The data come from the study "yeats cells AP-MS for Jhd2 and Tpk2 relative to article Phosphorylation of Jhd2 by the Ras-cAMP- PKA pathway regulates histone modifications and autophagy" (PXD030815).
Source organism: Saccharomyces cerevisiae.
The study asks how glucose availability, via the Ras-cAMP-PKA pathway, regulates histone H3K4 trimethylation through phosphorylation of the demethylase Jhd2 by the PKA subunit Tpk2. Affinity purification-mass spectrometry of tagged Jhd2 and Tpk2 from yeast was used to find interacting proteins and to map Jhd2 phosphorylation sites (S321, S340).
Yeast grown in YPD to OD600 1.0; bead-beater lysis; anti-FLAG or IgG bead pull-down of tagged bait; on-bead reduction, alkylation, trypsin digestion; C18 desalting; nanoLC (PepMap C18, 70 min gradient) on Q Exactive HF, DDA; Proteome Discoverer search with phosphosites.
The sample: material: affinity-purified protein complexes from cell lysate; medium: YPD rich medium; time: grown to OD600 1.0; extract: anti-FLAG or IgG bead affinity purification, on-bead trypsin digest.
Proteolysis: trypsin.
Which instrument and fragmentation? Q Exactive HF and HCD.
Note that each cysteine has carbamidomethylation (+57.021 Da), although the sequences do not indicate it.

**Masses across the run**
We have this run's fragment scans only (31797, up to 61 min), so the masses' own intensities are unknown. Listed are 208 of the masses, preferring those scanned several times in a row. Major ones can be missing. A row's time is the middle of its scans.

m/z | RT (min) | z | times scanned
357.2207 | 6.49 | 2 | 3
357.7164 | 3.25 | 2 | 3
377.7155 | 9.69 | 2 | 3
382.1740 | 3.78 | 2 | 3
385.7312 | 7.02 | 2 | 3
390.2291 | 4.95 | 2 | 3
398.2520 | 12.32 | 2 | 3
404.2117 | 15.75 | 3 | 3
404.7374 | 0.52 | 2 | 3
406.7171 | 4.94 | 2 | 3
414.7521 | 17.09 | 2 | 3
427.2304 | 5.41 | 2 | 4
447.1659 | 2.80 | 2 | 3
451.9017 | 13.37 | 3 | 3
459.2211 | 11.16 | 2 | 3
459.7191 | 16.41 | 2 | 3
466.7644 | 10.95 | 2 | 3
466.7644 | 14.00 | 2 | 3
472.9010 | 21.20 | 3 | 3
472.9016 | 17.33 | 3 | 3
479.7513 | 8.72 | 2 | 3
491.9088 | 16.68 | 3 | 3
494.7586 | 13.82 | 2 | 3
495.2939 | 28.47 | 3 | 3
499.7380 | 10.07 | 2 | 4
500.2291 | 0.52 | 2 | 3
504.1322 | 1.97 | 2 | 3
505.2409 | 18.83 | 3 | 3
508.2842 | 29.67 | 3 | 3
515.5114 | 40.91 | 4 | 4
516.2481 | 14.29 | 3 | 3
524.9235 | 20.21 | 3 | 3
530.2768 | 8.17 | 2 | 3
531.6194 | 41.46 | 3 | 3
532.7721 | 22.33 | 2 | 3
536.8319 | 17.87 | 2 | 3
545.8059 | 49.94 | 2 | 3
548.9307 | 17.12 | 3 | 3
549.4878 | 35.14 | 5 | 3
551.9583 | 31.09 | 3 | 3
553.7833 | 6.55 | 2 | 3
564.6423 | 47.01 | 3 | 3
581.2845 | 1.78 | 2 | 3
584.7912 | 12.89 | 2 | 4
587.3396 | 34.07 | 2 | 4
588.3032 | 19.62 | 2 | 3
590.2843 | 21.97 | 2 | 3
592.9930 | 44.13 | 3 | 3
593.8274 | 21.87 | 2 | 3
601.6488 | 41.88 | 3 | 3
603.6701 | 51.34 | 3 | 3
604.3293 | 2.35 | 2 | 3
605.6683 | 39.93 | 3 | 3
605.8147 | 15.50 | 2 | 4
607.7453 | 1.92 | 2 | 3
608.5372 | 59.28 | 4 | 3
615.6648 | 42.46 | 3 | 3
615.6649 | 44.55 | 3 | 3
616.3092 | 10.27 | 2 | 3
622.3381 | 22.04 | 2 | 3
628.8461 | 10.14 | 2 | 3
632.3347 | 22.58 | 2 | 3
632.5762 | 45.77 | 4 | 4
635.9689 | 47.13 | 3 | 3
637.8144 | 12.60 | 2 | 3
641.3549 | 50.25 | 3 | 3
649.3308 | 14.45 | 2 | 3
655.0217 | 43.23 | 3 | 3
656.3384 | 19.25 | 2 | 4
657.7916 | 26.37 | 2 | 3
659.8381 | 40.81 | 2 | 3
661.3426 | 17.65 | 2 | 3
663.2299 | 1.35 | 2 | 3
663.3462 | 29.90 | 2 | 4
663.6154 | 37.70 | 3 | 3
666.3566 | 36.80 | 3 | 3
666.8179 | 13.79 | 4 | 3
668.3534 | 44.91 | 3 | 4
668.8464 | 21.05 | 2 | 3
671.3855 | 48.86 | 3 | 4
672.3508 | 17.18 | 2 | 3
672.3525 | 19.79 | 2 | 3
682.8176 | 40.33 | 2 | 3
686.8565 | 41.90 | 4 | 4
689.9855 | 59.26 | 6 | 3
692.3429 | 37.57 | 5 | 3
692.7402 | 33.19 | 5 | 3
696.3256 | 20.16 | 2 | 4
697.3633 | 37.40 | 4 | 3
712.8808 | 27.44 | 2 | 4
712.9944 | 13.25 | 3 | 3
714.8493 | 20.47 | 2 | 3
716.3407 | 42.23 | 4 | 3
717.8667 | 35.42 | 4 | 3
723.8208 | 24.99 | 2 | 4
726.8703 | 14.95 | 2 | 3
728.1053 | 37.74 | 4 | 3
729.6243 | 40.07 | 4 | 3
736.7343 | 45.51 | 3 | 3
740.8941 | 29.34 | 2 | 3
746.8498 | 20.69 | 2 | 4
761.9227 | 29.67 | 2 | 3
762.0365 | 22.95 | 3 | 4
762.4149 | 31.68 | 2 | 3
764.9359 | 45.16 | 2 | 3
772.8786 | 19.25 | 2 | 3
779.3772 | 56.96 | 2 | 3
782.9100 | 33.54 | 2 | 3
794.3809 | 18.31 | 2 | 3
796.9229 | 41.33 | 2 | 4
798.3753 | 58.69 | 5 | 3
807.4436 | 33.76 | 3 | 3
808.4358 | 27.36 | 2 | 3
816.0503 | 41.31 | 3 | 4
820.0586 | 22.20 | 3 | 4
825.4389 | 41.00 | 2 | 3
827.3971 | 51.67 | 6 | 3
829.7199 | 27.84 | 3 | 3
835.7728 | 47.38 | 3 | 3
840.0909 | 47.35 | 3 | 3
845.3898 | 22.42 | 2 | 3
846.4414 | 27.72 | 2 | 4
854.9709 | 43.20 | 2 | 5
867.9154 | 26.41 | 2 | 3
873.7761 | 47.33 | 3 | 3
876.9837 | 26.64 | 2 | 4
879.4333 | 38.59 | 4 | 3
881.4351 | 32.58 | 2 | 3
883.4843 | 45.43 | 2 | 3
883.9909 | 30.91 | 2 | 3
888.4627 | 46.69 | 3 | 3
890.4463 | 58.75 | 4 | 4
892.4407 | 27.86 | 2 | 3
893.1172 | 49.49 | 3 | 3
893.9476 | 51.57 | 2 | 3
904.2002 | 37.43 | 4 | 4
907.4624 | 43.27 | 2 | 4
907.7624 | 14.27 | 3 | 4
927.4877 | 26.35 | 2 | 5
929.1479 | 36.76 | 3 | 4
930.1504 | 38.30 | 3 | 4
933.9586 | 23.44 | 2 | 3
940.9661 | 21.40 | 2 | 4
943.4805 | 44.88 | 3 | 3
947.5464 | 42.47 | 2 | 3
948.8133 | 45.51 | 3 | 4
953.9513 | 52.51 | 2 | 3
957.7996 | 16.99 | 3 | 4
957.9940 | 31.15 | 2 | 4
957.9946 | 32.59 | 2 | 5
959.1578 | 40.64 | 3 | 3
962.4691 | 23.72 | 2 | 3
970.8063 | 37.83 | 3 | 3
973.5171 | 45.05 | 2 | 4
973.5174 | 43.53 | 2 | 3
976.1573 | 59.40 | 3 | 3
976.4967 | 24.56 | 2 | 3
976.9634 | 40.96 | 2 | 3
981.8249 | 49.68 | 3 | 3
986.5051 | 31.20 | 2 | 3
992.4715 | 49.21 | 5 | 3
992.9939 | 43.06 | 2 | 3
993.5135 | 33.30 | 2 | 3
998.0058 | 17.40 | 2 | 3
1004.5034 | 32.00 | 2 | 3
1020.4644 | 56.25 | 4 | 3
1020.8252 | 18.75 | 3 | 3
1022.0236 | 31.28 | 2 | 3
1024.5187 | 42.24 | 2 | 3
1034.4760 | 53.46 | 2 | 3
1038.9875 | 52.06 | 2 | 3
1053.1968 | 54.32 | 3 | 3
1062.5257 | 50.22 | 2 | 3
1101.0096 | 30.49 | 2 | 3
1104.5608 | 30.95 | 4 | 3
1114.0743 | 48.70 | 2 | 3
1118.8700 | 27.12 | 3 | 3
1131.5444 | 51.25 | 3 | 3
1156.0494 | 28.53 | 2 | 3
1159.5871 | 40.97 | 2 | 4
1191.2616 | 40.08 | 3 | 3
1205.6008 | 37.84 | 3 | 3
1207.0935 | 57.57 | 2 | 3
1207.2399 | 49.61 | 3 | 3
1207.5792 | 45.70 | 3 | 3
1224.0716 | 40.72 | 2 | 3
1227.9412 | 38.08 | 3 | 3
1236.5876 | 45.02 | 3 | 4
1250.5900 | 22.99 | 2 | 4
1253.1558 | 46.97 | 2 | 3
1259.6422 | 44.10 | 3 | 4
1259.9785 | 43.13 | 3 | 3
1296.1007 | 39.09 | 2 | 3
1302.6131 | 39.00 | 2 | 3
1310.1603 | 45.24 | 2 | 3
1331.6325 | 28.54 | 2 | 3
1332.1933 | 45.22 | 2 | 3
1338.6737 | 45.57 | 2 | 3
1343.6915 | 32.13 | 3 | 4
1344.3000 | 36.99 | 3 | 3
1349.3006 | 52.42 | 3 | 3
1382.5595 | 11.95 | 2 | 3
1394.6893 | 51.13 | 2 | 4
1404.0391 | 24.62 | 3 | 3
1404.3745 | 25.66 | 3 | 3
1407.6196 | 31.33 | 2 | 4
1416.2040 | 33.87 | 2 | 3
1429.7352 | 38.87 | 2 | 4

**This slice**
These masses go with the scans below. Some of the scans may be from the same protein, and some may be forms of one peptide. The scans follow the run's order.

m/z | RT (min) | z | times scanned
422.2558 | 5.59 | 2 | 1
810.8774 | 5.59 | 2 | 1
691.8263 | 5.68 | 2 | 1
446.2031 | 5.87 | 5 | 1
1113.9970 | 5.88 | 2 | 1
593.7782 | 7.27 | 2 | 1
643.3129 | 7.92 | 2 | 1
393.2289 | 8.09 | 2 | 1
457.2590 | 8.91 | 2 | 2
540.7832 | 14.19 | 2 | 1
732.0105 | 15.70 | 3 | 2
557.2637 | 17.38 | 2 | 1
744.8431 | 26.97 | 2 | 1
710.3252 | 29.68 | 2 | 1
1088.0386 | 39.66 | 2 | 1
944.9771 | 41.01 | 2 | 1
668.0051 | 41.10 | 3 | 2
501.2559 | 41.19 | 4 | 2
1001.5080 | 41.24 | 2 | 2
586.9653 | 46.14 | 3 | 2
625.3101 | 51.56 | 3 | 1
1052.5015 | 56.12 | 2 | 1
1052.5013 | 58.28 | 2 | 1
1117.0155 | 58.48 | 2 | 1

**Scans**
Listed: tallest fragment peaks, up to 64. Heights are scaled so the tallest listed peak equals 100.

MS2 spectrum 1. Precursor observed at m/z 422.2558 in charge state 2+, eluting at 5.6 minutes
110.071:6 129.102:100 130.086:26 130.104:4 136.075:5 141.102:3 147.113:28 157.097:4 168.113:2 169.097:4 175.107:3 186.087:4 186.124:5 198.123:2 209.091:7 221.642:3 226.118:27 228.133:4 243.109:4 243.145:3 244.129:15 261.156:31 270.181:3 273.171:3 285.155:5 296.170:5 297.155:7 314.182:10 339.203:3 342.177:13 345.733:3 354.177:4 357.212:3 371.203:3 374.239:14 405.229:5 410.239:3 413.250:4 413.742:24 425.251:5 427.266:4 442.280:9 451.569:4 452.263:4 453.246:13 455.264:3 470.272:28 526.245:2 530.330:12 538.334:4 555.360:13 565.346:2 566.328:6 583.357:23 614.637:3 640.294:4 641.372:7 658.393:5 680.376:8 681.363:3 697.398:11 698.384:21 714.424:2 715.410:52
Top hit: KGQGVINK [firm]
Protein: cAMP-dependent protein kinase regulatory subunit (BCY1, P07278)
Annotation: 129.102 -> y1-H2O+, 130.086 -> y1-NH3+, 130.104 -> y1-H2O+ 13C, 147.113 -> y1+, 157.097 -> int. GV, 168.113 -> b2-H2O+, 169.097 -> b2-NH3+, 186.087 -> int. GQ, 186.124 -> b2+, 228.133 -> int. IN, 243.109 -> int. GQG, 243.145 -> y2-H2O+, 244.129 -> y2-NH3+, 261.156 -> y2+, 270.181 -> int. GVI, 285.155 -> int. QGV, 296.170 -> b3-H2O+, 297.155 -> b3-NH3+, 314.182 -> b3+, 342.177 -> int. GQGV, 354.177 -> b4-NH3+, 357.212 -> y3-NH3+, 371.203 -> b4+, 374.239 -> y3+, 413.250 -> precursor-H2O++, 413.742 -> precursor-NH3++, 442.280 -> a5+, 452.263 -> b5-H2O+, 453.246 -> b5-NH3+, 470.272 -> b5+, 530.330 -> y5+, 555.360 -> a6+, 565.346 -> b6-H2O+, 566.328 -> b6-NH3+, 583.357 -> b6+, 658.393 -> y6+, 680.376 -> b7-NH3+, 697.398 -> b7+, 698.384 -> y7-NH3+, 715.410 -> y7+

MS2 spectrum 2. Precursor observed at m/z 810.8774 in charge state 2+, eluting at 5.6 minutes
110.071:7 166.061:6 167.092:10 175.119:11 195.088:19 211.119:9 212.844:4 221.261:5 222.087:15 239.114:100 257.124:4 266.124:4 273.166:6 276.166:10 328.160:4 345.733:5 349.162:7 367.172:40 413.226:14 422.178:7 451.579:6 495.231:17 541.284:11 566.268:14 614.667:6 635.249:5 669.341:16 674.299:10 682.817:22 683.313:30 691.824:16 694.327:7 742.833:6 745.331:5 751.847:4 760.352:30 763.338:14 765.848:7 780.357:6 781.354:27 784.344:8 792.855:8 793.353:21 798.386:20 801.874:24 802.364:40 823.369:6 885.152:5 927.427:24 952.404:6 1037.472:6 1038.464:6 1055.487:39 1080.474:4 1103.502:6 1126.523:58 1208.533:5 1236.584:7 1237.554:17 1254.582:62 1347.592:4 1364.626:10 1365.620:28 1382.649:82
Top hit: THQQAQEEQQHTR [firm]
Protein: cAMP-dependent protein kinase regulatory subunit (BCY1, P07278)
Annotation: 110.071 -> immonium H, 175.119 -> y1+, 211.119 -> a2+, 239.114 -> b2+, 257.124 -> int. QQ, 266.124 -> int. HQ, 276.166 -> y2+, 328.160 -> int. QQA, 349.162 -> b3-H2O+, 367.172 -> b3+, 413.226 -> y3+, 495.231 -> b4+, 541.284 -> y4+, 566.268 -> b5+, 669.341 -> y5+, 682.817 -> y11-H2O++, 683.313 -> y11-NH3++, 691.824 -> y11++, 694.327 -> b6+, 751.847 -> y12-NH3++, 760.352 -> y12++, 781.354 -> y6-NH3+, 798.386 -> y6+, 801.874 -> precursor-H2O++, 802.364 -> precursor-NH3++, 823.369 -> b7+, 927.427 -> y7+, 952.404 -> b8+, 1037.472 -> y8-H2O+, 1038.464 -> y8-NH3+, 1055.487 -> y8+, 1080.474 -> b9+, 1126.523 -> y9+, 1208.533 -> b10+, 1237.554 -> y10-NH3+, 1254.582 -> y10+, 1364.626 -> y11-H2O+, 1365.620 -> y11-NH3+, 1382.649 -> y11+

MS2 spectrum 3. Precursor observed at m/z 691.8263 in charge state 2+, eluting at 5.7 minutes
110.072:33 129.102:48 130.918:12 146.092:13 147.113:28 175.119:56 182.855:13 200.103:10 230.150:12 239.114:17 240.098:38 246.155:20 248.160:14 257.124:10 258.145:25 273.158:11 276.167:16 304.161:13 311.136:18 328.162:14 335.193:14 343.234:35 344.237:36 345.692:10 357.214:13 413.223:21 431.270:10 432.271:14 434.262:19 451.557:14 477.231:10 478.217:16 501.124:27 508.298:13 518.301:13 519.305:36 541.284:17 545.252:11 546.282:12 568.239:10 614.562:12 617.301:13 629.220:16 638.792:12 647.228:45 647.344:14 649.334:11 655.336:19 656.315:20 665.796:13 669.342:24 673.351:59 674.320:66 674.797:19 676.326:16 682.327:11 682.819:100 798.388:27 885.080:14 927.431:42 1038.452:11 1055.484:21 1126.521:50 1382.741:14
Relative to scan 2, this peptide measures about 238.10 Da lighter. Shared peaks include scan 2's y2+, y3+, y4+, y5+, y6+, y7+, y8+ and y9+. Moved by the same mass: that scan's b4+ to 257.124 (b2+ here), b5+ to 328.162 (b3+ here).
Top hit: QQAQEEQQHTR [firm]
Protein: cAMP-dependent protein kinase regulatory subunit (BCY1, P07278)
Annotation: 110.072 -> immonium H, 175.119 -> y1+, 239.114 -> b2-H2O+, 240.098 -> b2-NH3+, 257.124 -> b2+, 276.167 -> y2+, 311.136 -> b3-NH3+, 328.162 -> b3+, 413.223 -> y3+, 541.284 -> y4+, 568.239 -> b5-NH3+, 669.342 -> y5+, 682.819 -> precursor-H2O++, 798.388 -> y6+, 927.431 -> y7+, 1038.452 -> y8-NH3+, 1055.484 -> y8+, 1126.521 -> y9+

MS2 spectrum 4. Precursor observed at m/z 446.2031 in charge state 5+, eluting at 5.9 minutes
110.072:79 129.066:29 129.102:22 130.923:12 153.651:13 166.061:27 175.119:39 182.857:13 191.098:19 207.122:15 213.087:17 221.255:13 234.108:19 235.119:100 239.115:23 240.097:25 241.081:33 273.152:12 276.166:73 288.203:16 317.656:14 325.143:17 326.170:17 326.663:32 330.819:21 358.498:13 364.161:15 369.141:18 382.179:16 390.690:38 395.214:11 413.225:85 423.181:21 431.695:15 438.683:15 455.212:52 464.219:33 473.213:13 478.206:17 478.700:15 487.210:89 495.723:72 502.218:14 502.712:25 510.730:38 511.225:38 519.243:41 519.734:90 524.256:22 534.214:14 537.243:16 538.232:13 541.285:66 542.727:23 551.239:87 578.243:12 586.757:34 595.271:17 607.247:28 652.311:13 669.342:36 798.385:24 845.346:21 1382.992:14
Compared with scan 2, this peptide measures about 606.24 Da heavier. Recurring here: that scan's y1+, y2+, y3+, y4+, y5+ and y6+. Moved by the same mass: scan 2's b2+ to 845.346 (b7+ here).
Top hit: PHEQDTHQQAQEEQQHTR [firm]
Protein: cAMP-dependent protein kinase regulatory subunit (BCY1, P07278)
Annotation: 110.072 -> immonium H, 175.119 -> y1+, 207.122 -> a2+, 235.119 -> b2+, 239.115 -> int. TH, 276.166 -> y2+, 325.143 -> b8+++, 326.170 -> y5-H2O++, 326.663 -> y5-NH3++, 364.161 -> b3+, 390.690 -> y6-H2O++, 395.214 -> y3-H2O+, 413.225 -> y3+, 423.181 -> b7++, 455.212 -> y7-H2O++, 464.219 -> y7++, 478.206 -> b8-H2O++, 478.700 -> b8-NH3++, 487.210 -> b8++, 519.243 -> y8-H2O++, 519.734 -> y8-NH3++, 524.256 -> y4-NH3+, 541.285 -> y4+, 542.727 -> b9-NH3++, 551.239 -> b9++, 578.243 -> b10-NH3++, 586.757 -> b10++, 607.247 -> b5+, 652.311 -> y5-NH3+, 669.342 -> y5+, 798.385 -> y6+, 845.346 -> b7+

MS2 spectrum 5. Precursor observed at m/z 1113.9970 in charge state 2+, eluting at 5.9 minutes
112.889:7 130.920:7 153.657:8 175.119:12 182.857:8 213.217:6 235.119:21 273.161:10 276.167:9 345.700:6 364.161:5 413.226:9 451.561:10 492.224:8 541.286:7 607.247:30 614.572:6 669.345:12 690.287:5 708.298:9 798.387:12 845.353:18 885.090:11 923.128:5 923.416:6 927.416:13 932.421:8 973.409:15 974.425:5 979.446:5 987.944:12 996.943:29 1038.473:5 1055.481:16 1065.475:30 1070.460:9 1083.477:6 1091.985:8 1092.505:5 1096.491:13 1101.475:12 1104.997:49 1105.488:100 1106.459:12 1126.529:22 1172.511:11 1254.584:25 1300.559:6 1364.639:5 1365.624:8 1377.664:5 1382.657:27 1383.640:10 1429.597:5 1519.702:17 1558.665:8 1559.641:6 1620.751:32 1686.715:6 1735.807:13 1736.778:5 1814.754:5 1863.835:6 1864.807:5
The same neutral mass as scan 4, in a different charge state and at about the same time. Recurring here: that scan's b5+, b7+, y1+, y2+, y3+, y4+, y5+ and y6+.
Top hit: PHEQDTHQQAQEEQQHTR [firm]
Protein: cAMP-dependent protein kinase regulatory subunit (BCY1, P07278)
Annotation: 175.119 -> y1+, 235.119 -> b2+, 276.167 -> y2+, 364.161 -> b3+, 413.226 -> y3+, 492.224 -> b4+, 541.286 -> y4+, 607.247 -> b5+, 669.345 -> y5+, 690.287 -> b6-H2O+, 708.298 -> b6+, 798.387 -> y6+, 845.353 -> b7+, 923.416 -> y15-H2O++, 932.421 -> y15++, 973.409 -> b8+, 987.944 -> y16-H2O++, 996.943 -> y16++, 1038.473 -> y8-NH3+, 1055.481 -> y8+, 1065.475 -> y17++, 1083.477 -> b9-H2O+, 1101.475 -> b9+, 1104.997 -> precursor-H2O++, 1105.488 -> precursor-NH3++, 1126.529 -> y9+, 1172.511 -> b10+, 1254.584 -> y10+, 1300.559 -> b11+, 1364.639 -> y11-H2O+, 1365.624 -> y11-NH3+, 1382.657 -> y11+, 1429.597 -> b12+, 1519.702 -> y12+, 1558.665 -> b13+, 1620.751 -> y13+, 1686.715 -> b14+, 1814.754 -> b15+, 1863.835 -> y15+

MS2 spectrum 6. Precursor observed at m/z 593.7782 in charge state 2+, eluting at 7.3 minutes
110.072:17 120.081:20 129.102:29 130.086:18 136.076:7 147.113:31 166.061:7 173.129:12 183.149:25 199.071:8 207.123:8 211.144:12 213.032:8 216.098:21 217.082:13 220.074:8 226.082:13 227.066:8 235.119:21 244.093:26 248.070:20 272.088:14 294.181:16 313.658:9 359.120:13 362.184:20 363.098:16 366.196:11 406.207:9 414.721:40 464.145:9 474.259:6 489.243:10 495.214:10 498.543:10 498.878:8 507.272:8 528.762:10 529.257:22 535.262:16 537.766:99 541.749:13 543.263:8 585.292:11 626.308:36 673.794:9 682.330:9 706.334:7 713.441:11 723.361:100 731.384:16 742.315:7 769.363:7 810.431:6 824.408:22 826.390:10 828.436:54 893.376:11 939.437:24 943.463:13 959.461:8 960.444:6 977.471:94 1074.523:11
Top hit: NEDPHSNVFK [firm]
Protein: cAMP-dependent protein kinase regulatory subunit (BCY1, P07278)
Annotation: 110.072 -> immonium H, 120.081 -> immonium F, 129.102 -> y1-H2O+, 130.086 -> y1-NH3+, 147.113 -> y1+, 216.098 -> a2+, 226.082 -> b2-H2O+, 227.066 -> b2-NH3+, 244.093 -> b2+, 294.181 -> y2+, 359.120 -> b3+, 366.196 -> y6++, 406.207 -> y7-NH3++, 414.721 -> y7++, 535.262 -> int. PHSNV, 682.330 -> int. PHSNVF, 731.384 -> y6+, 810.431 -> y7-H2O+, 828.436 -> y7+, 893.376 -> b8+, 943.463 -> y8+

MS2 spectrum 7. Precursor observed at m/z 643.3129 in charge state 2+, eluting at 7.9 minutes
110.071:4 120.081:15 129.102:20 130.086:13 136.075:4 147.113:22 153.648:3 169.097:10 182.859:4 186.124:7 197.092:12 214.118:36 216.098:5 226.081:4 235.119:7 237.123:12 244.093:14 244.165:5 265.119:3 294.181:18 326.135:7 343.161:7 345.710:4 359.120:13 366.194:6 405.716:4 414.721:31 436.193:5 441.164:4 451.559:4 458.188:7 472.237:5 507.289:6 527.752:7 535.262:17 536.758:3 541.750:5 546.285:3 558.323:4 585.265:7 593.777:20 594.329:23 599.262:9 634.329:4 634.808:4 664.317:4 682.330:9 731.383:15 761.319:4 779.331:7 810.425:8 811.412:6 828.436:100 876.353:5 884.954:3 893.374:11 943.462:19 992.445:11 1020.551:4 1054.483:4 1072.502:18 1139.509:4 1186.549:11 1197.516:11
Compared with scan 6, the neutral mass is about 99.07 Da heavier. Shared peaks include scan 6's y1+, y2+, y6+, y6++, y7+, y7++ and y8+. Moved by the same mass: scan 6's b2+ to 343.161 (b3+ here), b3+ to 458.188 (b4+ here), b8+ to 992.445 (b9+ here).
Top hit: VNEDPHSNVFK [firm]
Protein: cAMP-dependent protein kinase regulatory subunit (BCY1, P07278)
Annotation: 110.071 -> immonium H, 120.081 -> immonium F, 129.102 -> y1-H2O+, 130.086 -> y1-NH3+, 147.113 -> y1+, 186.124 -> a2+, 197.092 -> b2-NH3+, 214.118 -> b2+, 216.098 -> int. NE-CO, 226.081 -> int. NE-H2O, 235.119 -> int. PH, 244.093 -> int. NE, 294.181 -> y2+, 326.135 -> b3-NH3+, 343.161 -> b3+, 359.120 -> int. NED, 366.194 -> y6++, 405.716 -> y7-H2O++, 414.721 -> y7++, 436.193 -> int. PHSN, 441.164 -> b4-NH3+, 458.188 -> b4+, 472.237 -> y8++, 507.289 -> y4+, 527.752 -> y9-H2O++, 535.262 -> int. PHSNV, 536.758 -> y9++, 585.265 -> y10-NH3++, 593.777 -> y10++, 594.329 -> y5+, 682.330 -> int. PHSNVF, 731.383 -> y6+, 761.319 -> b7-H2O+, 779.331 -> b7+, 810.425 -> y7-H2O+, 811.412 -> y7-NH3+, 828.436 -> y7+, 876.353 -> b8-NH3+, 893.374 -> b8+, 943.462 -> y8+, 992.445 -> b9+, 1072.502 -> y9+, 1139.509 -> b10+, 1186.549 -> y10+

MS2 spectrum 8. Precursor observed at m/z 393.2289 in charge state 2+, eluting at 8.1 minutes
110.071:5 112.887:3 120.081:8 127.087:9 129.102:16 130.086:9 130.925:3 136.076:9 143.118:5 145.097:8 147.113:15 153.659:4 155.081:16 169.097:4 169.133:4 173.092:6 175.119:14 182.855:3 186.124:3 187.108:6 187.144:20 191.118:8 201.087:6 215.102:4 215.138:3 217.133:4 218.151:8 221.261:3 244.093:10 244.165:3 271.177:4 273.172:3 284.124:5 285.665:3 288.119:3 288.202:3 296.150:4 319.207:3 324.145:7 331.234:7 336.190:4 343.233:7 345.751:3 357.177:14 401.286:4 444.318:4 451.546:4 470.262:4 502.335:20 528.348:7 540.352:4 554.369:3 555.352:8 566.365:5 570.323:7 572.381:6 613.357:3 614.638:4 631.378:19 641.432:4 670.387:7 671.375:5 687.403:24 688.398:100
Top hit: PGETIIR [firm]
Protein: cAMP-dependent protein kinase regulatory subunit (BCY1, P07278)
Annotation: 127.087 -> a2+, 155.081 -> b2+, 175.119 -> y1+, 271.177 -> y2-NH3+, 284.124 -> b3+, 288.119 -> int. GET, 288.202 -> y2+, 336.190 -> y6-NH3++, 401.286 -> y3+, 502.335 -> y4+, 631.378 -> y5+, 670.387 -> y6-H2O+, 671.375 -> y6-NH3+, 688.398 -> y6+

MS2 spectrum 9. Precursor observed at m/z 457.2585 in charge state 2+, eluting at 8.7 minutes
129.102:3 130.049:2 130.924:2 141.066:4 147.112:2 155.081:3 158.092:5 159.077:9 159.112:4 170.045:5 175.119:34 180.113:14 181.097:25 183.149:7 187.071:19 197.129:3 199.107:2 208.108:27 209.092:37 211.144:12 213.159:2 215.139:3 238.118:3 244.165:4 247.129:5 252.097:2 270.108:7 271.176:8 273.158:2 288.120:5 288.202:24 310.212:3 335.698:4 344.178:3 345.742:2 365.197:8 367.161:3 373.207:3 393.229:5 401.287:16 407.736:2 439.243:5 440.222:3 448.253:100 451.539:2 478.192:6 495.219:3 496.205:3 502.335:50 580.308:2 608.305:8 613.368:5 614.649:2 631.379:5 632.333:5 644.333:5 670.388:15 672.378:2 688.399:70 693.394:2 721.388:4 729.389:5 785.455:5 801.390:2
Against scan 8, the neutral mass is about 128.06 Da heavier. The peaks in common include scan 8's y1+, y2+, y3+, y4+, y5+ and y6+.
Top hit: QPGETIIR [firm]
Protein: cAMP-dependent protein kinase regulatory subunit (BCY1, P07278)
Annotation: 155.081 -> int. PG, 158.092 -> y1-NH3+, 159.077 -> int. GE-CO, 175.119 -> y1+, 187.071 -> int. GE, 197.129 -> int. TI-H2O, 208.108 -> b2-H2O+, 209.092 -> b2-NH3+, 215.139 -> int. TI, 270.108 -> int. GET-H2O, 271.176 -> y2-NH3+, 288.120 -> int. GET, 288.202 -> y2+, 335.698 -> y6-H2O++, 393.229 -> y7++, 401.287 -> y3+, 448.253 -> precursor-H2O++, 495.219 -> b5-H2O+, 496.205 -> b5-NH3+, 502.335 -> y4+, 608.305 -> b6-H2O+, 613.368 -> y5-H2O+, 631.379 -> y5+, 670.388 -> y6-H2O+, 688.399 -> y6+, 721.388 -> b7-H2O+, 785.455 -> y7+

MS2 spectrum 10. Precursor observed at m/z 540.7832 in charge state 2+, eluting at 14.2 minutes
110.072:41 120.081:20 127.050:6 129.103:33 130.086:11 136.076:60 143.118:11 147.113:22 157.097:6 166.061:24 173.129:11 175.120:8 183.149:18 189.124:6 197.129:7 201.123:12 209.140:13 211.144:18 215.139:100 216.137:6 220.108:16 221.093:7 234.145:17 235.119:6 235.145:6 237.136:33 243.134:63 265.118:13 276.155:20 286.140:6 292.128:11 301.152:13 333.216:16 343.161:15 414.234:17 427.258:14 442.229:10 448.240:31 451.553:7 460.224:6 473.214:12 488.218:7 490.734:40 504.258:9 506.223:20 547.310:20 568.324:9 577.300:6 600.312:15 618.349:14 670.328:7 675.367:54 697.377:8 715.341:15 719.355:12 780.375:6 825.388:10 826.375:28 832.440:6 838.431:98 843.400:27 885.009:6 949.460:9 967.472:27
Top hit: IEYGAVDVSK [firm]
Protein: cAMP-dependent protein kinase regulatory subunit (BCY1, P07278)
Annotation: 129.103 -> y1-H2O+, 130.086 -> y1-NH3+, 136.076 -> immonium Y, 147.113 -> y1+, 215.139 -> a2+, 216.137 -> y2-H2O+, 221.093 -> int. YG, 234.145 -> y2+, 243.134 -> b2+, 286.140 -> int. AVD, 292.128 -> int. YGA, 333.216 -> y3+, 343.161 -> int. GAVD, 448.240 -> y4+, 547.310 -> y5+, 618.349 -> y6+, 675.367 -> y7+, 838.431 -> y8+, 949.460 -> y9-H2O+, 967.472 -> y9+

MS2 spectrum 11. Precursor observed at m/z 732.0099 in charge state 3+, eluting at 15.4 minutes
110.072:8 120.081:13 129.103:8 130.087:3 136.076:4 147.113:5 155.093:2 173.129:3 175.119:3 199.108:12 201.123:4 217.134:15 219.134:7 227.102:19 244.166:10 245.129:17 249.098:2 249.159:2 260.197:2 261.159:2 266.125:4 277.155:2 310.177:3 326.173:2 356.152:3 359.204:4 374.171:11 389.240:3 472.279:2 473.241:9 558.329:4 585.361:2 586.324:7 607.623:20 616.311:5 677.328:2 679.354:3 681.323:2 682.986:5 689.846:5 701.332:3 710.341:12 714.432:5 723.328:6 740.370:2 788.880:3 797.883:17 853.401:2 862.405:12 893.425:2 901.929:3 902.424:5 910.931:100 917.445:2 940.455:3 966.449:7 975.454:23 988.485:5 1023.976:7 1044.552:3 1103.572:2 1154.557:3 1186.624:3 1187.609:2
Top hit: FPEPEESFSRPQSAQSQSR [firm]
Protein: cAMP-dependent protein kinase regulatory subunit (BCY1, P07278)
Annotation: 120.081 -> immonium F, 175.119 -> y1+, 199.108 -> int. PE-CO, 217.134 -> a2+, 227.102 -> int. PE, 245.129 -> b2+, 374.171 -> b3+, 607.623 -> y16+++, 616.311 -> y11++, 682.986 -> y18+++, 689.846 -> y12++, 788.880 -> y14-H2O++, 797.883 -> y14++, 853.401 -> y15-H2O++, 862.405 -> y15++, 901.929 -> y16-H2O++, 902.424 -> y16-NH3++, 910.931 -> y16++, 966.449 -> y17-H2O++, 975.454 -> y17++, 988.485 -> y9+, 1023.976 -> y18++

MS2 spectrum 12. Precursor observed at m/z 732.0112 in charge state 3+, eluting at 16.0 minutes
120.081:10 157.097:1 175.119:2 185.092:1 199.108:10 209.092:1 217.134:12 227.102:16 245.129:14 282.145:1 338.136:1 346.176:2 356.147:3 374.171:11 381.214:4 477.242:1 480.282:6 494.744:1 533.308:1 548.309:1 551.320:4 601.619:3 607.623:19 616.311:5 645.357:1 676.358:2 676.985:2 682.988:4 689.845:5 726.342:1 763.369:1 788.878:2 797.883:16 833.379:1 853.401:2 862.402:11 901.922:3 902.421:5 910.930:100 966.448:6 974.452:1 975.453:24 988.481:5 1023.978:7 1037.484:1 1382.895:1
The same precursor as scan 11. Recurring here: scan 11's y12++, y14++, y15++, y16++, y16+++, y17++, y18++ and y18+++.
Top hit: FPEPEESFSRPQSAQSQSR [firm]
Protein: cAMP-dependent protein kinase regulatory subunit (BCY1, P07278)
Annotation: 120.081 -> immonium F, 175.119 -> y1+, 199.108 -> int. PE-CO, 209.092 -> int. PE-H2O, 217.134 -> a2+, 227.102 -> int. PE, 245.129 -> b2+, 338.136 -> int. EPE-H2O, 346.176 -> a3+, 356.147 -> int. EPE, 374.171 -> b3+, 477.242 -> y4+, 494.744 -> y9++, 607.623 -> y16+++, 616.311 -> y11++, 682.988 -> y18+++, 689.845 -> y12++, 726.342 -> precursor-NH3+++, 763.369 -> y7+, 788.878 -> y14-H2O++, 797.883 -> y14++, 853.401 -> y15-H2O++, 862.402 -> y15++, 901.922 -> y16-H2O++, 902.421 -> y16-NH3++, 910.930 -> y16++, 966.448 -> y17-H2O++, 975.453 -> y17++, 988.481 -> y9+, 1023.978 -> y18++

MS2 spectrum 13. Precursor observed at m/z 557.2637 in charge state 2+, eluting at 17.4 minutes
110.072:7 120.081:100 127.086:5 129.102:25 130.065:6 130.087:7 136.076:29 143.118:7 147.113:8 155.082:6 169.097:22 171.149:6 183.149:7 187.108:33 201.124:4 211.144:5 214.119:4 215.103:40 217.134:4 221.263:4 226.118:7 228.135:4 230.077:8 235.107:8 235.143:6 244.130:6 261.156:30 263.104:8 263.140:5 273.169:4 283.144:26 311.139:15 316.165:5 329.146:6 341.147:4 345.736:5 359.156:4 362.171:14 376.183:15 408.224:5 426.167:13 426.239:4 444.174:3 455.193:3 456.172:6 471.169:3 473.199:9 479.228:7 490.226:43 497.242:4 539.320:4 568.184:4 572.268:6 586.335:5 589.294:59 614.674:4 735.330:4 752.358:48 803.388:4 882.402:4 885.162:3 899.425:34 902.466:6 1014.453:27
Top hit: VDFYVNDNK [firm]
Protein: cAMP-dependent protein kinase regulatory subunit (BCY1, P07278)
Annotation: 120.081 -> immonium F, 129.102 -> y1-H2O+, 130.087 -> y1-NH3+, 136.076 -> immonium Y, 147.113 -> y1+, 187.108 -> a2+, 214.119 -> int. VN, 215.103 -> b2+, 230.077 -> int. ND, 235.107 -> int. DF-CO, 235.143 -> int. YV-CO, 244.130 -> y2-NH3+, 261.156 -> y2+, 263.104 -> int. DF, 263.140 -> int. YV, 283.144 -> int. FY-CO, 311.139 -> int. FY, 329.146 -> int. VND, 359.156 -> y3-NH3+, 362.171 -> b3+, 376.183 -> y3+, 426.167 -> int. DFY, 473.199 -> y4-NH3+, 490.226 -> y4+, 572.268 -> y5-NH3+, 589.294 -> y5+, 735.330 -> y6-NH3+, 752.358 -> y6+, 882.402 -> y7-NH3+, 899.425 -> y7+, 1014.453 -> y8+

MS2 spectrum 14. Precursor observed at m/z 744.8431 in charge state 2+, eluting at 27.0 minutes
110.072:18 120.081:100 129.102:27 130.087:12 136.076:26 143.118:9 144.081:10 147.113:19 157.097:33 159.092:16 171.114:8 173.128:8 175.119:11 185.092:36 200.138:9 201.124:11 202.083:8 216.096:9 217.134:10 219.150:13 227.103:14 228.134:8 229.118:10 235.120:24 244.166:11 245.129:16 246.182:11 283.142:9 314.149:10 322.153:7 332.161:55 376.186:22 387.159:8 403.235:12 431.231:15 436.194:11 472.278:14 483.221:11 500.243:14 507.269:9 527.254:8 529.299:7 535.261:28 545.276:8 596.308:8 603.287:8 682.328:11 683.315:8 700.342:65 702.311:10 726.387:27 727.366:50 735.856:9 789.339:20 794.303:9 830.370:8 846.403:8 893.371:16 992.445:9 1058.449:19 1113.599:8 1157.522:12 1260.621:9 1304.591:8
Top hit: SPFVNEDPHSNVF [firm]
Protein: cAMP-dependent protein kinase regulatory subunit (BCY1, P07278)
Annotation: 110.072 -> immonium H, 120.081 -> immonium F, 157.097 -> a2+, 185.092 -> b2+, 202.083 -> int. SN, 217.134 -> int. PF-CO, 235.120 -> int. PH, 245.129 -> int. PF, 314.149 -> b3-H2O+, 322.153 -> int. PHS, 332.161 -> b3+, 403.235 -> a4+, 431.231 -> b4+, 436.194 -> int. PHSN, 527.254 -> b5-H2O+, 535.261 -> int. PHSNV, 545.276 -> b5+, 603.287 -> y5+, 682.328 -> y6-H2O+, 683.315 -> y6-NH3+, 700.342 -> y6+, 702.311 -> int. PFVNED, 789.339 -> b7+, 1058.449 -> y9+, 1157.522 -> y10+, 1304.591 -> y11+

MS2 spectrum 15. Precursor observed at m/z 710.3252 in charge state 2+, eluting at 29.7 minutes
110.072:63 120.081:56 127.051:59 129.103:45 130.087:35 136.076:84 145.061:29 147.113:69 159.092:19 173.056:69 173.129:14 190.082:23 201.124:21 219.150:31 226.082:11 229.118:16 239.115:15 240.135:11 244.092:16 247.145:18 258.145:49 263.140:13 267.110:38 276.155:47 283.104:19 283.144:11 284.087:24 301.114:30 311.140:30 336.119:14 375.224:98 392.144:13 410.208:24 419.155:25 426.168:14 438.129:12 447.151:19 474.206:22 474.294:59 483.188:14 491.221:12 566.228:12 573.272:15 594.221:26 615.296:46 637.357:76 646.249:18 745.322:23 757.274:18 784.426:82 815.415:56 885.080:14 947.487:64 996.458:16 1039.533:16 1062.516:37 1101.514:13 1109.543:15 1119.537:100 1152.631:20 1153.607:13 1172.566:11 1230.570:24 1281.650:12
Top hit: GDQGDYFYVVEK [firm]
Protein: cAMP-dependent protein kinase regulatory subunit (BCY1, P07278)
Annotation: 120.081 -> immonium F, 129.103 -> y1-H2O+, 130.087 -> y1-NH3+, 136.076 -> immonium Y, 145.061 -> a2+, 147.113 -> y1+, 173.056 -> b2+, 201.124 -> int. VE-CO, 229.118 -> int. VE, 244.092 -> int. DQ, 258.145 -> y2-H2O+, 263.140 -> int. YV, 276.155 -> y2+, 283.104 -> b3-H2O+, 283.144 -> int. YF-CO, 284.087 -> b3-NH3+, 301.114 -> b3+, 311.140 -> int. YF, 336.119 -> int. GDY, 375.224 -> y3+, 410.208 -> int. FYV, 426.168 -> int. DYF, 474.206 -> int. YFY, 474.294 -> y4+, 483.188 -> int. GDYF, 573.272 -> int. YFYV, 615.296 -> y10-H2O++, 637.357 -> y5+, 784.426 -> y6+, 947.487 -> y7+, 1062.516 -> y8+, 1119.537 -> y9+, 1230.570 -> y10-NH3+

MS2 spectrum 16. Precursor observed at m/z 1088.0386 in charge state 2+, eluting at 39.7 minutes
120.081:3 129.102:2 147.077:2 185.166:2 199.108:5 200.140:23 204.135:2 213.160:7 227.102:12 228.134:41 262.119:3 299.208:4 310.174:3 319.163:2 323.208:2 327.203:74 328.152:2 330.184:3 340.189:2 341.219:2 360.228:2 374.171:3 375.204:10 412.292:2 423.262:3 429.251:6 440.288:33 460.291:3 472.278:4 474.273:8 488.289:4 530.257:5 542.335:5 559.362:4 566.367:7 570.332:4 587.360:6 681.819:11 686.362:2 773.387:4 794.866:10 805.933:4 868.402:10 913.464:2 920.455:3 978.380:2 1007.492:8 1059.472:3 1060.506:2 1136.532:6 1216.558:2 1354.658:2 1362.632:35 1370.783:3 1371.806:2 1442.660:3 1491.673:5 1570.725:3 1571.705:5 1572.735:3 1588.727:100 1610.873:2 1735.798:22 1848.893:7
Top hit: NIVLFPEPEESFSRPQSAQ [firm]
Protein: cAMP-dependent protein kinase regulatory subunit (BCY1, P07278)
Annotation: 120.081 -> immonium F, 147.077 -> y1+, 185.166 -> int. IV-CO, 199.108 -> int. PE-CO, 200.140 -> a2+, 213.160 -> int. IV, 227.102 -> int. PE, 228.134 -> b2+, 299.208 -> a3+, 310.174 -> b3-NH3+, 327.203 -> b3+, 360.228 -> int. VLF, 374.171 -> int. FPE, 412.292 -> a4+, 423.262 -> b4-NH3+, 440.288 -> b4+, 530.257 -> y5+, 559.362 -> a5+, 570.332 -> b5-NH3+, 587.360 -> b5+, 681.819 -> y12++, 686.362 -> y6+, 773.387 -> y7+, 794.866 -> y14++, 868.402 -> y15++, 920.455 -> y8+, 1007.492 -> y9+, 1136.532 -> y10+, 1362.632 -> y12+, 1491.673 -> y13+, 1570.725 -> y14-H2O+, 1571.705 -> y14-NH3+, 1588.727 -> y14+, 1735.798 -> y15+, 1848.893 -> y16+

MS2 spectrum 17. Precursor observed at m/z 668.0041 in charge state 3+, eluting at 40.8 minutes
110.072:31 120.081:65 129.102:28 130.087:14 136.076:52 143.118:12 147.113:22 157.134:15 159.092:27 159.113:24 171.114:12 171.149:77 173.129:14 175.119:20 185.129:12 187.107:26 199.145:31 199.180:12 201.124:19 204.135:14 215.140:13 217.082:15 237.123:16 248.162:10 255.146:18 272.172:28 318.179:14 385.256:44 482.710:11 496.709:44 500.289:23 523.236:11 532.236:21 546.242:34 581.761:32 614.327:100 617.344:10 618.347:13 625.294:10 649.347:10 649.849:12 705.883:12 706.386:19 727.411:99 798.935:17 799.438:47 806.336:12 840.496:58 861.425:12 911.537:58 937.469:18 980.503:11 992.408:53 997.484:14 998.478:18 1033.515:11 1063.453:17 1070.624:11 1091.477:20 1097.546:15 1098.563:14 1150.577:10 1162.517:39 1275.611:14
Top hit: KDHDYFGEVALLNDLPR [firm]
Protein: cAMP-dependent protein kinase regulatory subunit (BCY1, P07278)
Annotation: 110.072 -> immonium H, 120.081 -> immonium F, 136.076 -> immonium Y, 143.118 -> int. VA-CO, 157.134 -> int. AL-CO, 171.114 -> int. VA, 175.119 -> y1+, 185.129 -> int. AL, 255.146 -> y2-NH3+, 272.172 -> y2+, 385.256 -> y3+, 496.709 -> b8++, 500.289 -> y4+, 546.242 -> b9++, 581.761 -> b10++, 614.327 -> y5+, 727.411 -> y6+, 806.336 -> b6+, 840.496 -> y7+, 911.537 -> y8+, 937.469 -> y16++, 992.408 -> b8+, 1091.477 -> b9+, 1162.517 -> b10+, 1275.611 -> b11+

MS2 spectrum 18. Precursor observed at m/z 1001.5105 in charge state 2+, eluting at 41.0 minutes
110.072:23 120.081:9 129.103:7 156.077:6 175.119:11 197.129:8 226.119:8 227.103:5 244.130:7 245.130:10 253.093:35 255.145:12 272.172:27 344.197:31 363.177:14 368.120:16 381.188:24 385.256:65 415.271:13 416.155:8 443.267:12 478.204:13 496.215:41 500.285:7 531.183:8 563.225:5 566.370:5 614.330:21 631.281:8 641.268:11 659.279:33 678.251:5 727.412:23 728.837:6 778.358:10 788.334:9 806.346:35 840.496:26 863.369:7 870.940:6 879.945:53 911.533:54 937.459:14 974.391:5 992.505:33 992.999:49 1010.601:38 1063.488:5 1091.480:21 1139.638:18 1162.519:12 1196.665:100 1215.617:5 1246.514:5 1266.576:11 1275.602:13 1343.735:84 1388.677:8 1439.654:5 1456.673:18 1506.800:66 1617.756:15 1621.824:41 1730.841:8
Same neutral mass as scan 17, at another charge and at about the same time. Shared peaks include that scan's y2+, y3+, y4+, y5+, y6+, y7+, y8+ and y16++.
Top hit: KDHDYFGEVALLNDLPR [good]
Protein: cAMP-dependent protein kinase regulatory subunit (BCY1, P07278)
Annotation: 110.072 -> immonium H, 120.081 -> immonium F, 175.119 -> y1+, 226.119 -> b2-H2O+, 227.103 -> b2-NH3+, 244.130 -> b2+, 253.093 -> int. DH, 255.145 -> y2-NH3+, 272.172 -> y2+, 363.177 -> b3-H2O+, 368.120 -> int. DHD, 381.188 -> b3+, 385.256 -> y3+, 416.155 -> int. HDY, 478.204 -> b4-H2O+, 496.215 -> b4+, 500.285 -> y4+, 531.183 -> int. DHDY, 563.225 -> int. HDYF, 614.330 -> y5+, 631.281 -> a5+, 641.268 -> b5-H2O+, 659.279 -> b5+, 727.412 -> y6+, 778.358 -> a6+, 788.334 -> b6-H2O+, 806.346 -> b6+, 840.496 -> y7+, 863.369 -> b7+, 870.940 -> y15-H2O++, 879.945 -> y15++, 911.533 -> y8+, 937.459 -> y16++, 992.505 -> precursor-H2O++, 992.999 -> precursor-NH3++, 1010.601 -> y9+, 1063.488 -> a9+, 1091.480 -> b9+, 1139.638 -> y10+, 1162.519 -> b10+, 1196.665 -> y11+, 1275.602 -> b11+, 1343.735 -> y12+, 1388.677 -> b12+, 1506.800 -> y13+, 1617.756 -> b14+, 1621.824 -> y14+, 1730.841 -> b15+

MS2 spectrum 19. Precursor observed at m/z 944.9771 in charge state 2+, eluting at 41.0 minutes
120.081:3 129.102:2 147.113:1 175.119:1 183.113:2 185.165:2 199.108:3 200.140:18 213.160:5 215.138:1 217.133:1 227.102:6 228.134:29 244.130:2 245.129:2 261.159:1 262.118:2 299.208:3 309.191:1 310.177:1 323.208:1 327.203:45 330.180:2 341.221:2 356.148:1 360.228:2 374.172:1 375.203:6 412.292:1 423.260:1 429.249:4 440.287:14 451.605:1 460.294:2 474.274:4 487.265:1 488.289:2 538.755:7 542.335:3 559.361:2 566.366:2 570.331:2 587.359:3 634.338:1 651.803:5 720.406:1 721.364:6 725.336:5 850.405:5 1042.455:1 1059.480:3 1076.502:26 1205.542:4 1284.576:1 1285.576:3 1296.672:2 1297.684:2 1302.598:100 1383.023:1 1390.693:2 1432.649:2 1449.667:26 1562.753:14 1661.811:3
Relative to scan 16, this peptide measures about 286.12 Da lighter. Recurring here: scan 16's b2+, b3+, b4+ and b5+. Shifted by that mass: scan 16's y5+ to 244.130 (y2+ here), y7+ to 487.265 (y4+ here), y9+ to 721.364 (y6+ here), y10+ to 850.405 (y7+ here), y12+ to 1076.502 (y9+ here).
Top hit: NIVLFPEPEESFSRPQ [firm]
Protein: cAMP-dependent protein kinase regulatory subunit (BCY1, P07278)
Annotation: 120.081 -> immonium F, 185.165 -> int. IV-CO, 200.140 -> a2+, 213.160 -> int. IV, 217.133 -> int. FP-CO, 227.102 -> y2-NH3+, 228.134 -> b2+, 244.130 -> y2+, 245.129 -> int. FP, 261.159 -> int. LF, 299.208 -> a3+, 309.191 -> b3-H2O+, 310.177 -> b3-NH3+, 327.203 -> b3+, 356.148 -> int. EPE, 360.228 -> int. VLF, 374.172 -> int. FPE, 412.292 -> a4+, 423.260 -> b4-NH3+, 440.287 -> b4+, 487.265 -> y4+, 538.755 -> y9++, 559.361 -> a5+, 570.331 -> b5-NH3+, 587.359 -> b5+, 651.803 -> y11++, 721.364 -> y6+, 725.336 -> y12++, 850.405 -> y7+, 1059.480 -> y9-NH3+, 1076.502 -> y9+, 1205.542 -> y10+, 1285.576 -> y11-NH3+, 1302.598 -> y11+, 1432.649 -> y12-NH3+, 1449.667 -> y12+, 1562.753 -> y13+, 1661.811 -> y14+

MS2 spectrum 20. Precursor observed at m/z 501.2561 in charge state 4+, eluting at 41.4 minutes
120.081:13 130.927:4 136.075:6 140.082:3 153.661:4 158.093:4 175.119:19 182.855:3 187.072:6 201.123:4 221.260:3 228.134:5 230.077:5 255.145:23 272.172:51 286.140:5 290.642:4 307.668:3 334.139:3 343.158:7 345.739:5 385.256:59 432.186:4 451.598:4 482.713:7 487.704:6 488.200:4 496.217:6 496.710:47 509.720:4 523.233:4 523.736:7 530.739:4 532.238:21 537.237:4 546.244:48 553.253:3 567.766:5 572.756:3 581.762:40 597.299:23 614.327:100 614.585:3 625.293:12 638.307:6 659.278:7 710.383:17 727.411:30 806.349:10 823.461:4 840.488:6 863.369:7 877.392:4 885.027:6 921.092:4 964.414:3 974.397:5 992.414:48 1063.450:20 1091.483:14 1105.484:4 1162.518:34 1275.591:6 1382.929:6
The same neutral mass as scan 17, in a different charge state. The peaks in common include that scan's b10++, b11+, y1+, y2+, y3+, y5+, y6+ and y7+.
Top hit: KDHDYFGEVALLNDLPR [firm]
Protein: cAMP-dependent protein kinase regulatory subunit (BCY1, P07278)
Annotation: 120.081 -> immonium F, 136.075 -> immonium Y, 158.093 -> y1-NH3+, 175.119 -> y1+, 187.072 -> int. GE, 228.134 -> int. LN, 230.077 -> int. ND, 255.145 -> y2-NH3+, 272.172 -> y2+, 286.140 -> int. GEV, 307.668 -> y5++, 334.139 -> int. FGE, 385.256 -> y3+, 432.186 -> b7++, 487.704 -> b8-H2O++, 488.200 -> b8-NH3++, 496.217 -> b4+, 496.710 -> b8++, 537.237 -> b9-H2O++, 546.244 -> b9++, 572.756 -> b10-H2O++, 581.762 -> b10++, 597.299 -> y5-NH3+, 614.327 -> y5+, 638.307 -> b11++, 659.278 -> b5+, 710.383 -> y6-NH3+, 727.411 -> y6+, 806.349 -> b6+, 823.461 -> y7-NH3+, 840.488 -> y7+, 863.369 -> b7+, 964.414 -> a8+, 974.397 -> b8-H2O+, 992.414 -> b8+, 1091.483 -> b9+, 1162.518 -> b10+, 1275.591 -> b11+

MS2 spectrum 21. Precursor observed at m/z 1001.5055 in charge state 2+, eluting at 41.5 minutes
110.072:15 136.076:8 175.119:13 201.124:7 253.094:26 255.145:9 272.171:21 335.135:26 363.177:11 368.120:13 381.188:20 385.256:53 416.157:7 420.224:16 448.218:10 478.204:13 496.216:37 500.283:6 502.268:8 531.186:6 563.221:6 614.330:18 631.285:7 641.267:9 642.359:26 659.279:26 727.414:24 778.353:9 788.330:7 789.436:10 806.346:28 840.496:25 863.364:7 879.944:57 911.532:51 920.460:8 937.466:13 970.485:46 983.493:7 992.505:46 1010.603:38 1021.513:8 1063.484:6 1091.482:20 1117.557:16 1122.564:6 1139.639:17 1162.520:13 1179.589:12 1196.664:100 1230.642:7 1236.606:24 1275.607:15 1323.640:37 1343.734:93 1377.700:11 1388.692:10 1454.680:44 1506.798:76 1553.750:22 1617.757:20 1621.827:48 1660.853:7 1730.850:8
The same neutral mass as scan 20, in a different charge state and at about the same time. Recurring here: that scan's b10+, b11+, y1+, y2+, y3+, y5+, y6+ and y7+.
Top hit: KDHDYFGEVALLNDLPR [firm]
Protein: cAMP-dependent protein kinase regulatory subunit (BCY1, P07278)
Annotation: 110.072 -> immonium H, 136.076 -> immonium Y, 175.119 -> y1+, 253.094 -> int. DH, 255.145 -> y2-NH3+, 272.171 -> y2+, 363.177 -> b3-H2O+, 368.120 -> int. DHD, 381.188 -> b3+, 385.256 -> y3+, 416.157 -> int. HDY, 478.204 -> b4-H2O+, 496.216 -> b4+, 500.283 -> y4+, 531.186 -> int. DHDY, 614.330 -> y5+, 631.285 -> a5+, 641.267 -> b5-H2O+, 659.279 -> b5+, 727.414 -> y6+, 778.353 -> a6+, 788.330 -> b6-H2O+, 806.346 -> b6+, 840.496 -> y7+, 863.364 -> b7+, 879.944 -> y15++, 911.532 -> y8+, 937.466 -> y16++, 992.505 -> precursor-H2O++, 1010.603 -> y9+, 1063.484 -> a9+, 1091.482 -> b9+, 1139.639 -> y10+, 1162.520 -> b10+, 1196.664 -> y11+, 1275.607 -> b11+, 1343.734 -> y12+, 1388.692 -> b12+, 1506.798 -> y13+, 1617.757 -> b14+, 1621.827 -> y14+, 1730.850 -> b15+

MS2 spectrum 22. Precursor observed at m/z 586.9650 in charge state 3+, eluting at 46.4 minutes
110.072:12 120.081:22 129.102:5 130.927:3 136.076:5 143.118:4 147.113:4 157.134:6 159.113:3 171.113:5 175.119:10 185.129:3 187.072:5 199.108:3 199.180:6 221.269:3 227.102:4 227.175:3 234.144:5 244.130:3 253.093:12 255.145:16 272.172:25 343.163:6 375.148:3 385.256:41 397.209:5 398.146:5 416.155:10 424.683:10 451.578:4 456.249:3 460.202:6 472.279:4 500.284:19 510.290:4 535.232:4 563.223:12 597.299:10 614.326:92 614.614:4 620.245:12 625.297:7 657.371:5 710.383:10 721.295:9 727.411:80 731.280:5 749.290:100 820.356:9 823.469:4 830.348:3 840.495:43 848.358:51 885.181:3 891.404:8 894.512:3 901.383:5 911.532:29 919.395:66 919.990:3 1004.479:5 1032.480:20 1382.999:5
Relative to scan 17, the neutral mass is about 243.12 Da lighter. The peaks in common include that scan's y1+, y2+, y3+, y4+, y5+, y6+, y7+ and y8+. Shifted by that mass, divided by the ion's charge: that scan's b6+ to 563.223 (b4+ here), b8+ to 749.290 (b6+ here), b8++ to 375.148 (b6++ here), b9+ to 848.358 (b7+ here), b9++ to 424.683 (b7++ here).
Top hit: HDYFGEVALLNDLPR [firm]
Protein: cAMP-dependent protein kinase regulatory subunit (BCY1, P07278)
Annotation: 110.072 -> immonium H, 120.081 -> immonium F, 136.076 -> immonium Y, 143.118 -> int. VA-CO, 157.134 -> int. AL-CO, 171.113 -> int. VA, 175.119 -> y1+, 185.129 -> int. AL, 187.072 -> int. GE, 199.180 -> int. LL-CO, 227.175 -> int. LL, 253.093 -> b2+, 255.145 -> y2-NH3+, 272.172 -> y2+, 343.163 -> int. LND, 375.148 -> b6++, 385.256 -> y3+, 398.146 -> b3-H2O+, 416.155 -> b3+, 424.683 -> b7++, 456.249 -> int. LLND, 460.202 -> b8++, 500.284 -> y4+, 535.232 -> a4+, 563.223 -> b4+, 597.299 -> y5-NH3+, 614.326 -> y5+, 620.245 -> b5+, 710.383 -> y6-NH3+, 721.295 -> a6+, 727.411 -> y6+, 731.280 -> b6-H2O+, 749.290 -> b6+, 823.469 -> y7-NH3+, 830.348 -> b7-H2O+, 840.495 -> y7+, 848.358 -> b7+, 891.404 -> a8+, 894.512 -> y8-NH3+, 901.383 -> b8-H2O+, 911.532 -> y8+, 919.395 -> b8+, 1004.479 -> a9+, 1032.480 -> b9+

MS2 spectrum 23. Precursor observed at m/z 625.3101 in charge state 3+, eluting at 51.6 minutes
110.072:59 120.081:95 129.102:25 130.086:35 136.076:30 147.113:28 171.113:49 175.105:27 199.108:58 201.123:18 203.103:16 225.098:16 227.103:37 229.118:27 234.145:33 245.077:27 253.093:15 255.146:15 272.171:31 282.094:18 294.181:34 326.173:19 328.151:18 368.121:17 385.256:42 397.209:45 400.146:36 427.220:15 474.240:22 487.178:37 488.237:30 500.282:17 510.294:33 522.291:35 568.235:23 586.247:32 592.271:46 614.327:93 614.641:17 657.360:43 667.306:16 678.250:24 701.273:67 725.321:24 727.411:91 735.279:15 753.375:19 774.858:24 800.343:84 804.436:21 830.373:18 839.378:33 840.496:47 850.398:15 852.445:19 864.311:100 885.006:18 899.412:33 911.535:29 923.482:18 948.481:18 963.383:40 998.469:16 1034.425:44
Relative to scan 22, the neutral mass is about 115.04 Da heavier. Shared peaks include scan 22's y2+, y3+, y4+, y5+, y6+, y7+ and y8+. Shifted by that mass: that scan's b2+ to 368.121 (b3+ here), b4+ to 678.250 (b5+ here), b5+ to 735.279 (b6+ here), b6+ to 864.311 (b7+ here), b7+ to 963.383 (b8+ here).
Top hit: DHDYFGEVALLNDLPR [firm]
Protein: cAMP-dependent protein kinase regulatory subunit (BCY1, P07278)
Annotation: 110.072 -> immonium H, 120.081 -> immonium F, 136.076 -> immonium Y, 225.098 -> a2+, 253.093 -> b2+, 255.146 -> y2-NH3+, 272.171 -> y2+, 326.173 -> int. DLP, 368.121 -> b3+, 385.256 -> y3+, 500.282 -> y4+, 614.327 -> y5+, 678.250 -> b5+, 727.411 -> y6+, 735.279 -> b6+, 840.496 -> y7+, 850.398 -> b15++, 864.311 -> b7+, 911.535 -> y8+, 963.383 -> b8+, 1034.425 -> b9+

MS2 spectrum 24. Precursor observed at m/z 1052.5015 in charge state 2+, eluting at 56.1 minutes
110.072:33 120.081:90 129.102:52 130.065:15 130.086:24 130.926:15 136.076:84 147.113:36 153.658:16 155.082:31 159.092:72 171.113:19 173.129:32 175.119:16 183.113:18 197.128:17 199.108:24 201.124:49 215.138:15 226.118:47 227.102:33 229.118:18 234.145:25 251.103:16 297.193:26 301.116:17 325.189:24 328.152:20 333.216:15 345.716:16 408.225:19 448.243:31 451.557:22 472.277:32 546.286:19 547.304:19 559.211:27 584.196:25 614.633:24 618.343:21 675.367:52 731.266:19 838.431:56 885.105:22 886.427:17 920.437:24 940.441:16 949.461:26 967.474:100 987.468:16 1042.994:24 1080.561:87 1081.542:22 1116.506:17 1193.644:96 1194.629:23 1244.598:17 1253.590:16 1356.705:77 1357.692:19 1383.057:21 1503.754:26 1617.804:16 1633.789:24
Compared with scan 10, the neutral mass is about 1023.44 Da heavier. Shared peaks include scan 10's y2+, y3+, y4+, y5+, y6+, y7+, y8+ and y9+.
Top hit: GDQGENFYLIEYGAVDVSK [firm]
Protein: cAMP-dependent protein kinase regulatory subunit (BCY1, P07278)
Annotation: 120.081 -> immonium F, 129.102 -> y1-H2O+, 130.086 -> y1-NH3+, 136.076 -> immonium Y, 147.113 -> y1+, 171.113 -> int. AV, 234.145 -> y2+, 301.116 -> b3+, 333.216 -> y3+, 448.243 -> y4+, 547.304 -> y5+, 584.196 -> b6-NH3+, 618.343 -> y6+, 675.367 -> y7+, 731.266 -> b7-NH3+, 838.431 -> y8+, 949.461 -> y9-H2O+, 967.474 -> y9+, 1080.561 -> y10+, 1193.644 -> y11+, 1356.705 -> y12+, 1503.754 -> y13+, 1617.804 -> y14+

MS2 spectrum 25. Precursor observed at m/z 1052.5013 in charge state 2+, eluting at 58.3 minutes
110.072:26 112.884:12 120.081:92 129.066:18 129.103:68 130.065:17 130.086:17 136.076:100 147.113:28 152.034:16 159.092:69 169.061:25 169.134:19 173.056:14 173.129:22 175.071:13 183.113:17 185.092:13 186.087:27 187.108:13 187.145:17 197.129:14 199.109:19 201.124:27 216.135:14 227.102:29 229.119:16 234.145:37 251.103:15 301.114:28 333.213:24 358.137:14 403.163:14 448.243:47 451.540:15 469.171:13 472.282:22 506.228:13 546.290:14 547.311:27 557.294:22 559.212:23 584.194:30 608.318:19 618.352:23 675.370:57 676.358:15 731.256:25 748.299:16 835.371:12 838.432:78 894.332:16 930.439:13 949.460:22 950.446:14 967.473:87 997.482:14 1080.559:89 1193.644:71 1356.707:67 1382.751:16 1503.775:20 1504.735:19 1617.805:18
The same precursor as scan 24, but 2 min later. The peaks in common include scan 24's y7+, y8+, y9+, y10+, y11+, y12+, y13+ and y14+.
Top hit: GDQGENFYLIEYGAVDVSK [firm]
Protein: cAMP-dependent protein kinase regulatory subunit (BCY1, P07278)
Annotation: 120.081 -> immonium F, 129.066 -> int. GA, 129.103 -> y1-H2O+, 130.086 -> y1-NH3+, 136.076 -> immonium Y, 147.113 -> y1+, 173.056 -> b2+, 186.087 -> int. QG, 187.108 -> int. VS, 216.135 -> y2-H2O+, 234.145 -> y2+, 301.114 -> b3+, 333.213 -> y3+, 358.137 -> b4+, 448.243 -> y4+, 469.171 -> b5-H2O+, 547.311 -> y5+, 584.194 -> b6-NH3+, 618.352 -> y6+, 675.370 -> y7+, 731.256 -> b7-NH3+, 748.299 -> b7+, 838.432 -> y8+, 894.332 -> b8-NH3+, 949.460 -> y9-H2O+, 950.446 -> y9-NH3+, 967.473 -> y9+, 1080.559 -> y10+, 1193.644 -> y11+, 1356.707 -> y12+, 1503.775 -> y13+, 1617.805 -> y14+

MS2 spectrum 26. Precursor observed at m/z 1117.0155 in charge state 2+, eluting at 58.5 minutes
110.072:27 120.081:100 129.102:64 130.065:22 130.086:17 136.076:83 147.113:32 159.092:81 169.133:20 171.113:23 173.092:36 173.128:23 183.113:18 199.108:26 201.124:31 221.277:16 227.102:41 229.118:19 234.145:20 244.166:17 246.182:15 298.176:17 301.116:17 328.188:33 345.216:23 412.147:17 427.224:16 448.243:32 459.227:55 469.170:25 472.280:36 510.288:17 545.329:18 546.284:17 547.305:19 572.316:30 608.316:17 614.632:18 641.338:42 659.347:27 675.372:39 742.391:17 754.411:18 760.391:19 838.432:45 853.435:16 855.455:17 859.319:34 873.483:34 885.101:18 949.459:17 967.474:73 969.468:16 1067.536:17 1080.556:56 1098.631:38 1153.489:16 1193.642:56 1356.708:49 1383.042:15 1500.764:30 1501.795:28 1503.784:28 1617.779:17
Against scan 24, this peptide measures about 129.03 Da heavier. Shared peaks include that scan's y5+, y7+, y8+, y9+, y10+, y11+, y12+ and y13+.
Top hit: EGDQGENFYLIEYGAVDVSK [firm]
Protein: cAMP-dependent protein kinase regulatory subunit (BCY1, P07278)
Annotation: 120.081 -> immonium F, 129.102 -> y1-H2O+, 130.086 -> y1-NH3+, 136.076 -> immonium Y, 147.113 -> y1+, 234.145 -> y2+, 301.116 -> int. GDQ, 412.147 -> b4-H2O+, 448.243 -> y4+, 469.170 -> b5-H2O+, 547.305 -> y5+, 675.372 -> y7+, 838.432 -> y8+, 859.319 -> b8-H2O+, 949.459 -> y9-H2O+, 967.474 -> y9+, 1080.556 -> y10+, 1153.489 -> b10+, 1193.642 -> y11+, 1356.708 -> y12+, 1503.784 -> y13+

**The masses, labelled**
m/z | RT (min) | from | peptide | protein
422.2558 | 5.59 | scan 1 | KGQGVINK | BCY1
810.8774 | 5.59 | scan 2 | THQQAQEEQQHTR | BCY1
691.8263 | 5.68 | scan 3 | QQAQEEQQHTR | BCY1
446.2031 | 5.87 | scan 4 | PHEQDTHQQAQEEQQHTR | BCY1
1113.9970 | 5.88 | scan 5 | PHEQDTHQQAQEEQQHTR | BCY1
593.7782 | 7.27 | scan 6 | NEDPHSNVFK | BCY1
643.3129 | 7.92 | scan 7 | VNEDPHSNVFK | BCY1
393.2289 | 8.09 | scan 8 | PGETIIR | BCY1
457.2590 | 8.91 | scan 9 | QPGETIIR | BCY1
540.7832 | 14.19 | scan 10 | IEYGAVDVSK | BCY1
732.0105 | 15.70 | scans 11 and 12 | FPEPEESFSRPQSAQSQSR | BCY1
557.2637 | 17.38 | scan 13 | VDFYVNDNK | BCY1
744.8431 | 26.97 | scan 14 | SPFVNEDPHSNVF | BCY1
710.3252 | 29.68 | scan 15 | GDQGDYFYVVEK | BCY1
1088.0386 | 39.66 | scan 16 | NIVLFPEPEESFSRPQSAQ | BCY1
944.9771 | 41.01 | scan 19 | NIVLFPEPEESFSRPQ | BCY1
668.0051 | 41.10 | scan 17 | KDHDYFGEVALLNDLPR | BCY1
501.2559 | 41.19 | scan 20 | KDHDYFGEVALLNDLPR | BCY1
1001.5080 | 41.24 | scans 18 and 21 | KDHDYFGEVALLNDLPR | BCY1
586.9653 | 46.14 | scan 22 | HDYFGEVALLNDLPR | BCY1
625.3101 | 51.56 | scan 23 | DHDYFGEVALLNDLPR | BCY1
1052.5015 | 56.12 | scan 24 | GDQGENFYLIEYGAVDVSK | BCY1
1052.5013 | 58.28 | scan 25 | GDQGENFYLIEYGAVDVSK | BCY1
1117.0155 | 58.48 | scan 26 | EGDQGENFYLIEYGAVDVSK | BCY1

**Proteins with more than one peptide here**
- Scans 1, 2, 3, 4, 5, 6, 7, 8, 9, 10, 11, 12, 13, 14, 15, 16, 17, 18, 19, 20, 21, 22, 23, 24, 25 and 26: 20 peptides of cAMP-dependent protein kinase regulatory subunit (BCY1, P07278). These scans cover residues 58-80, 89-102, 109-126, 215-226, 229-237, 324-359 and 361-377 of its 416 residues.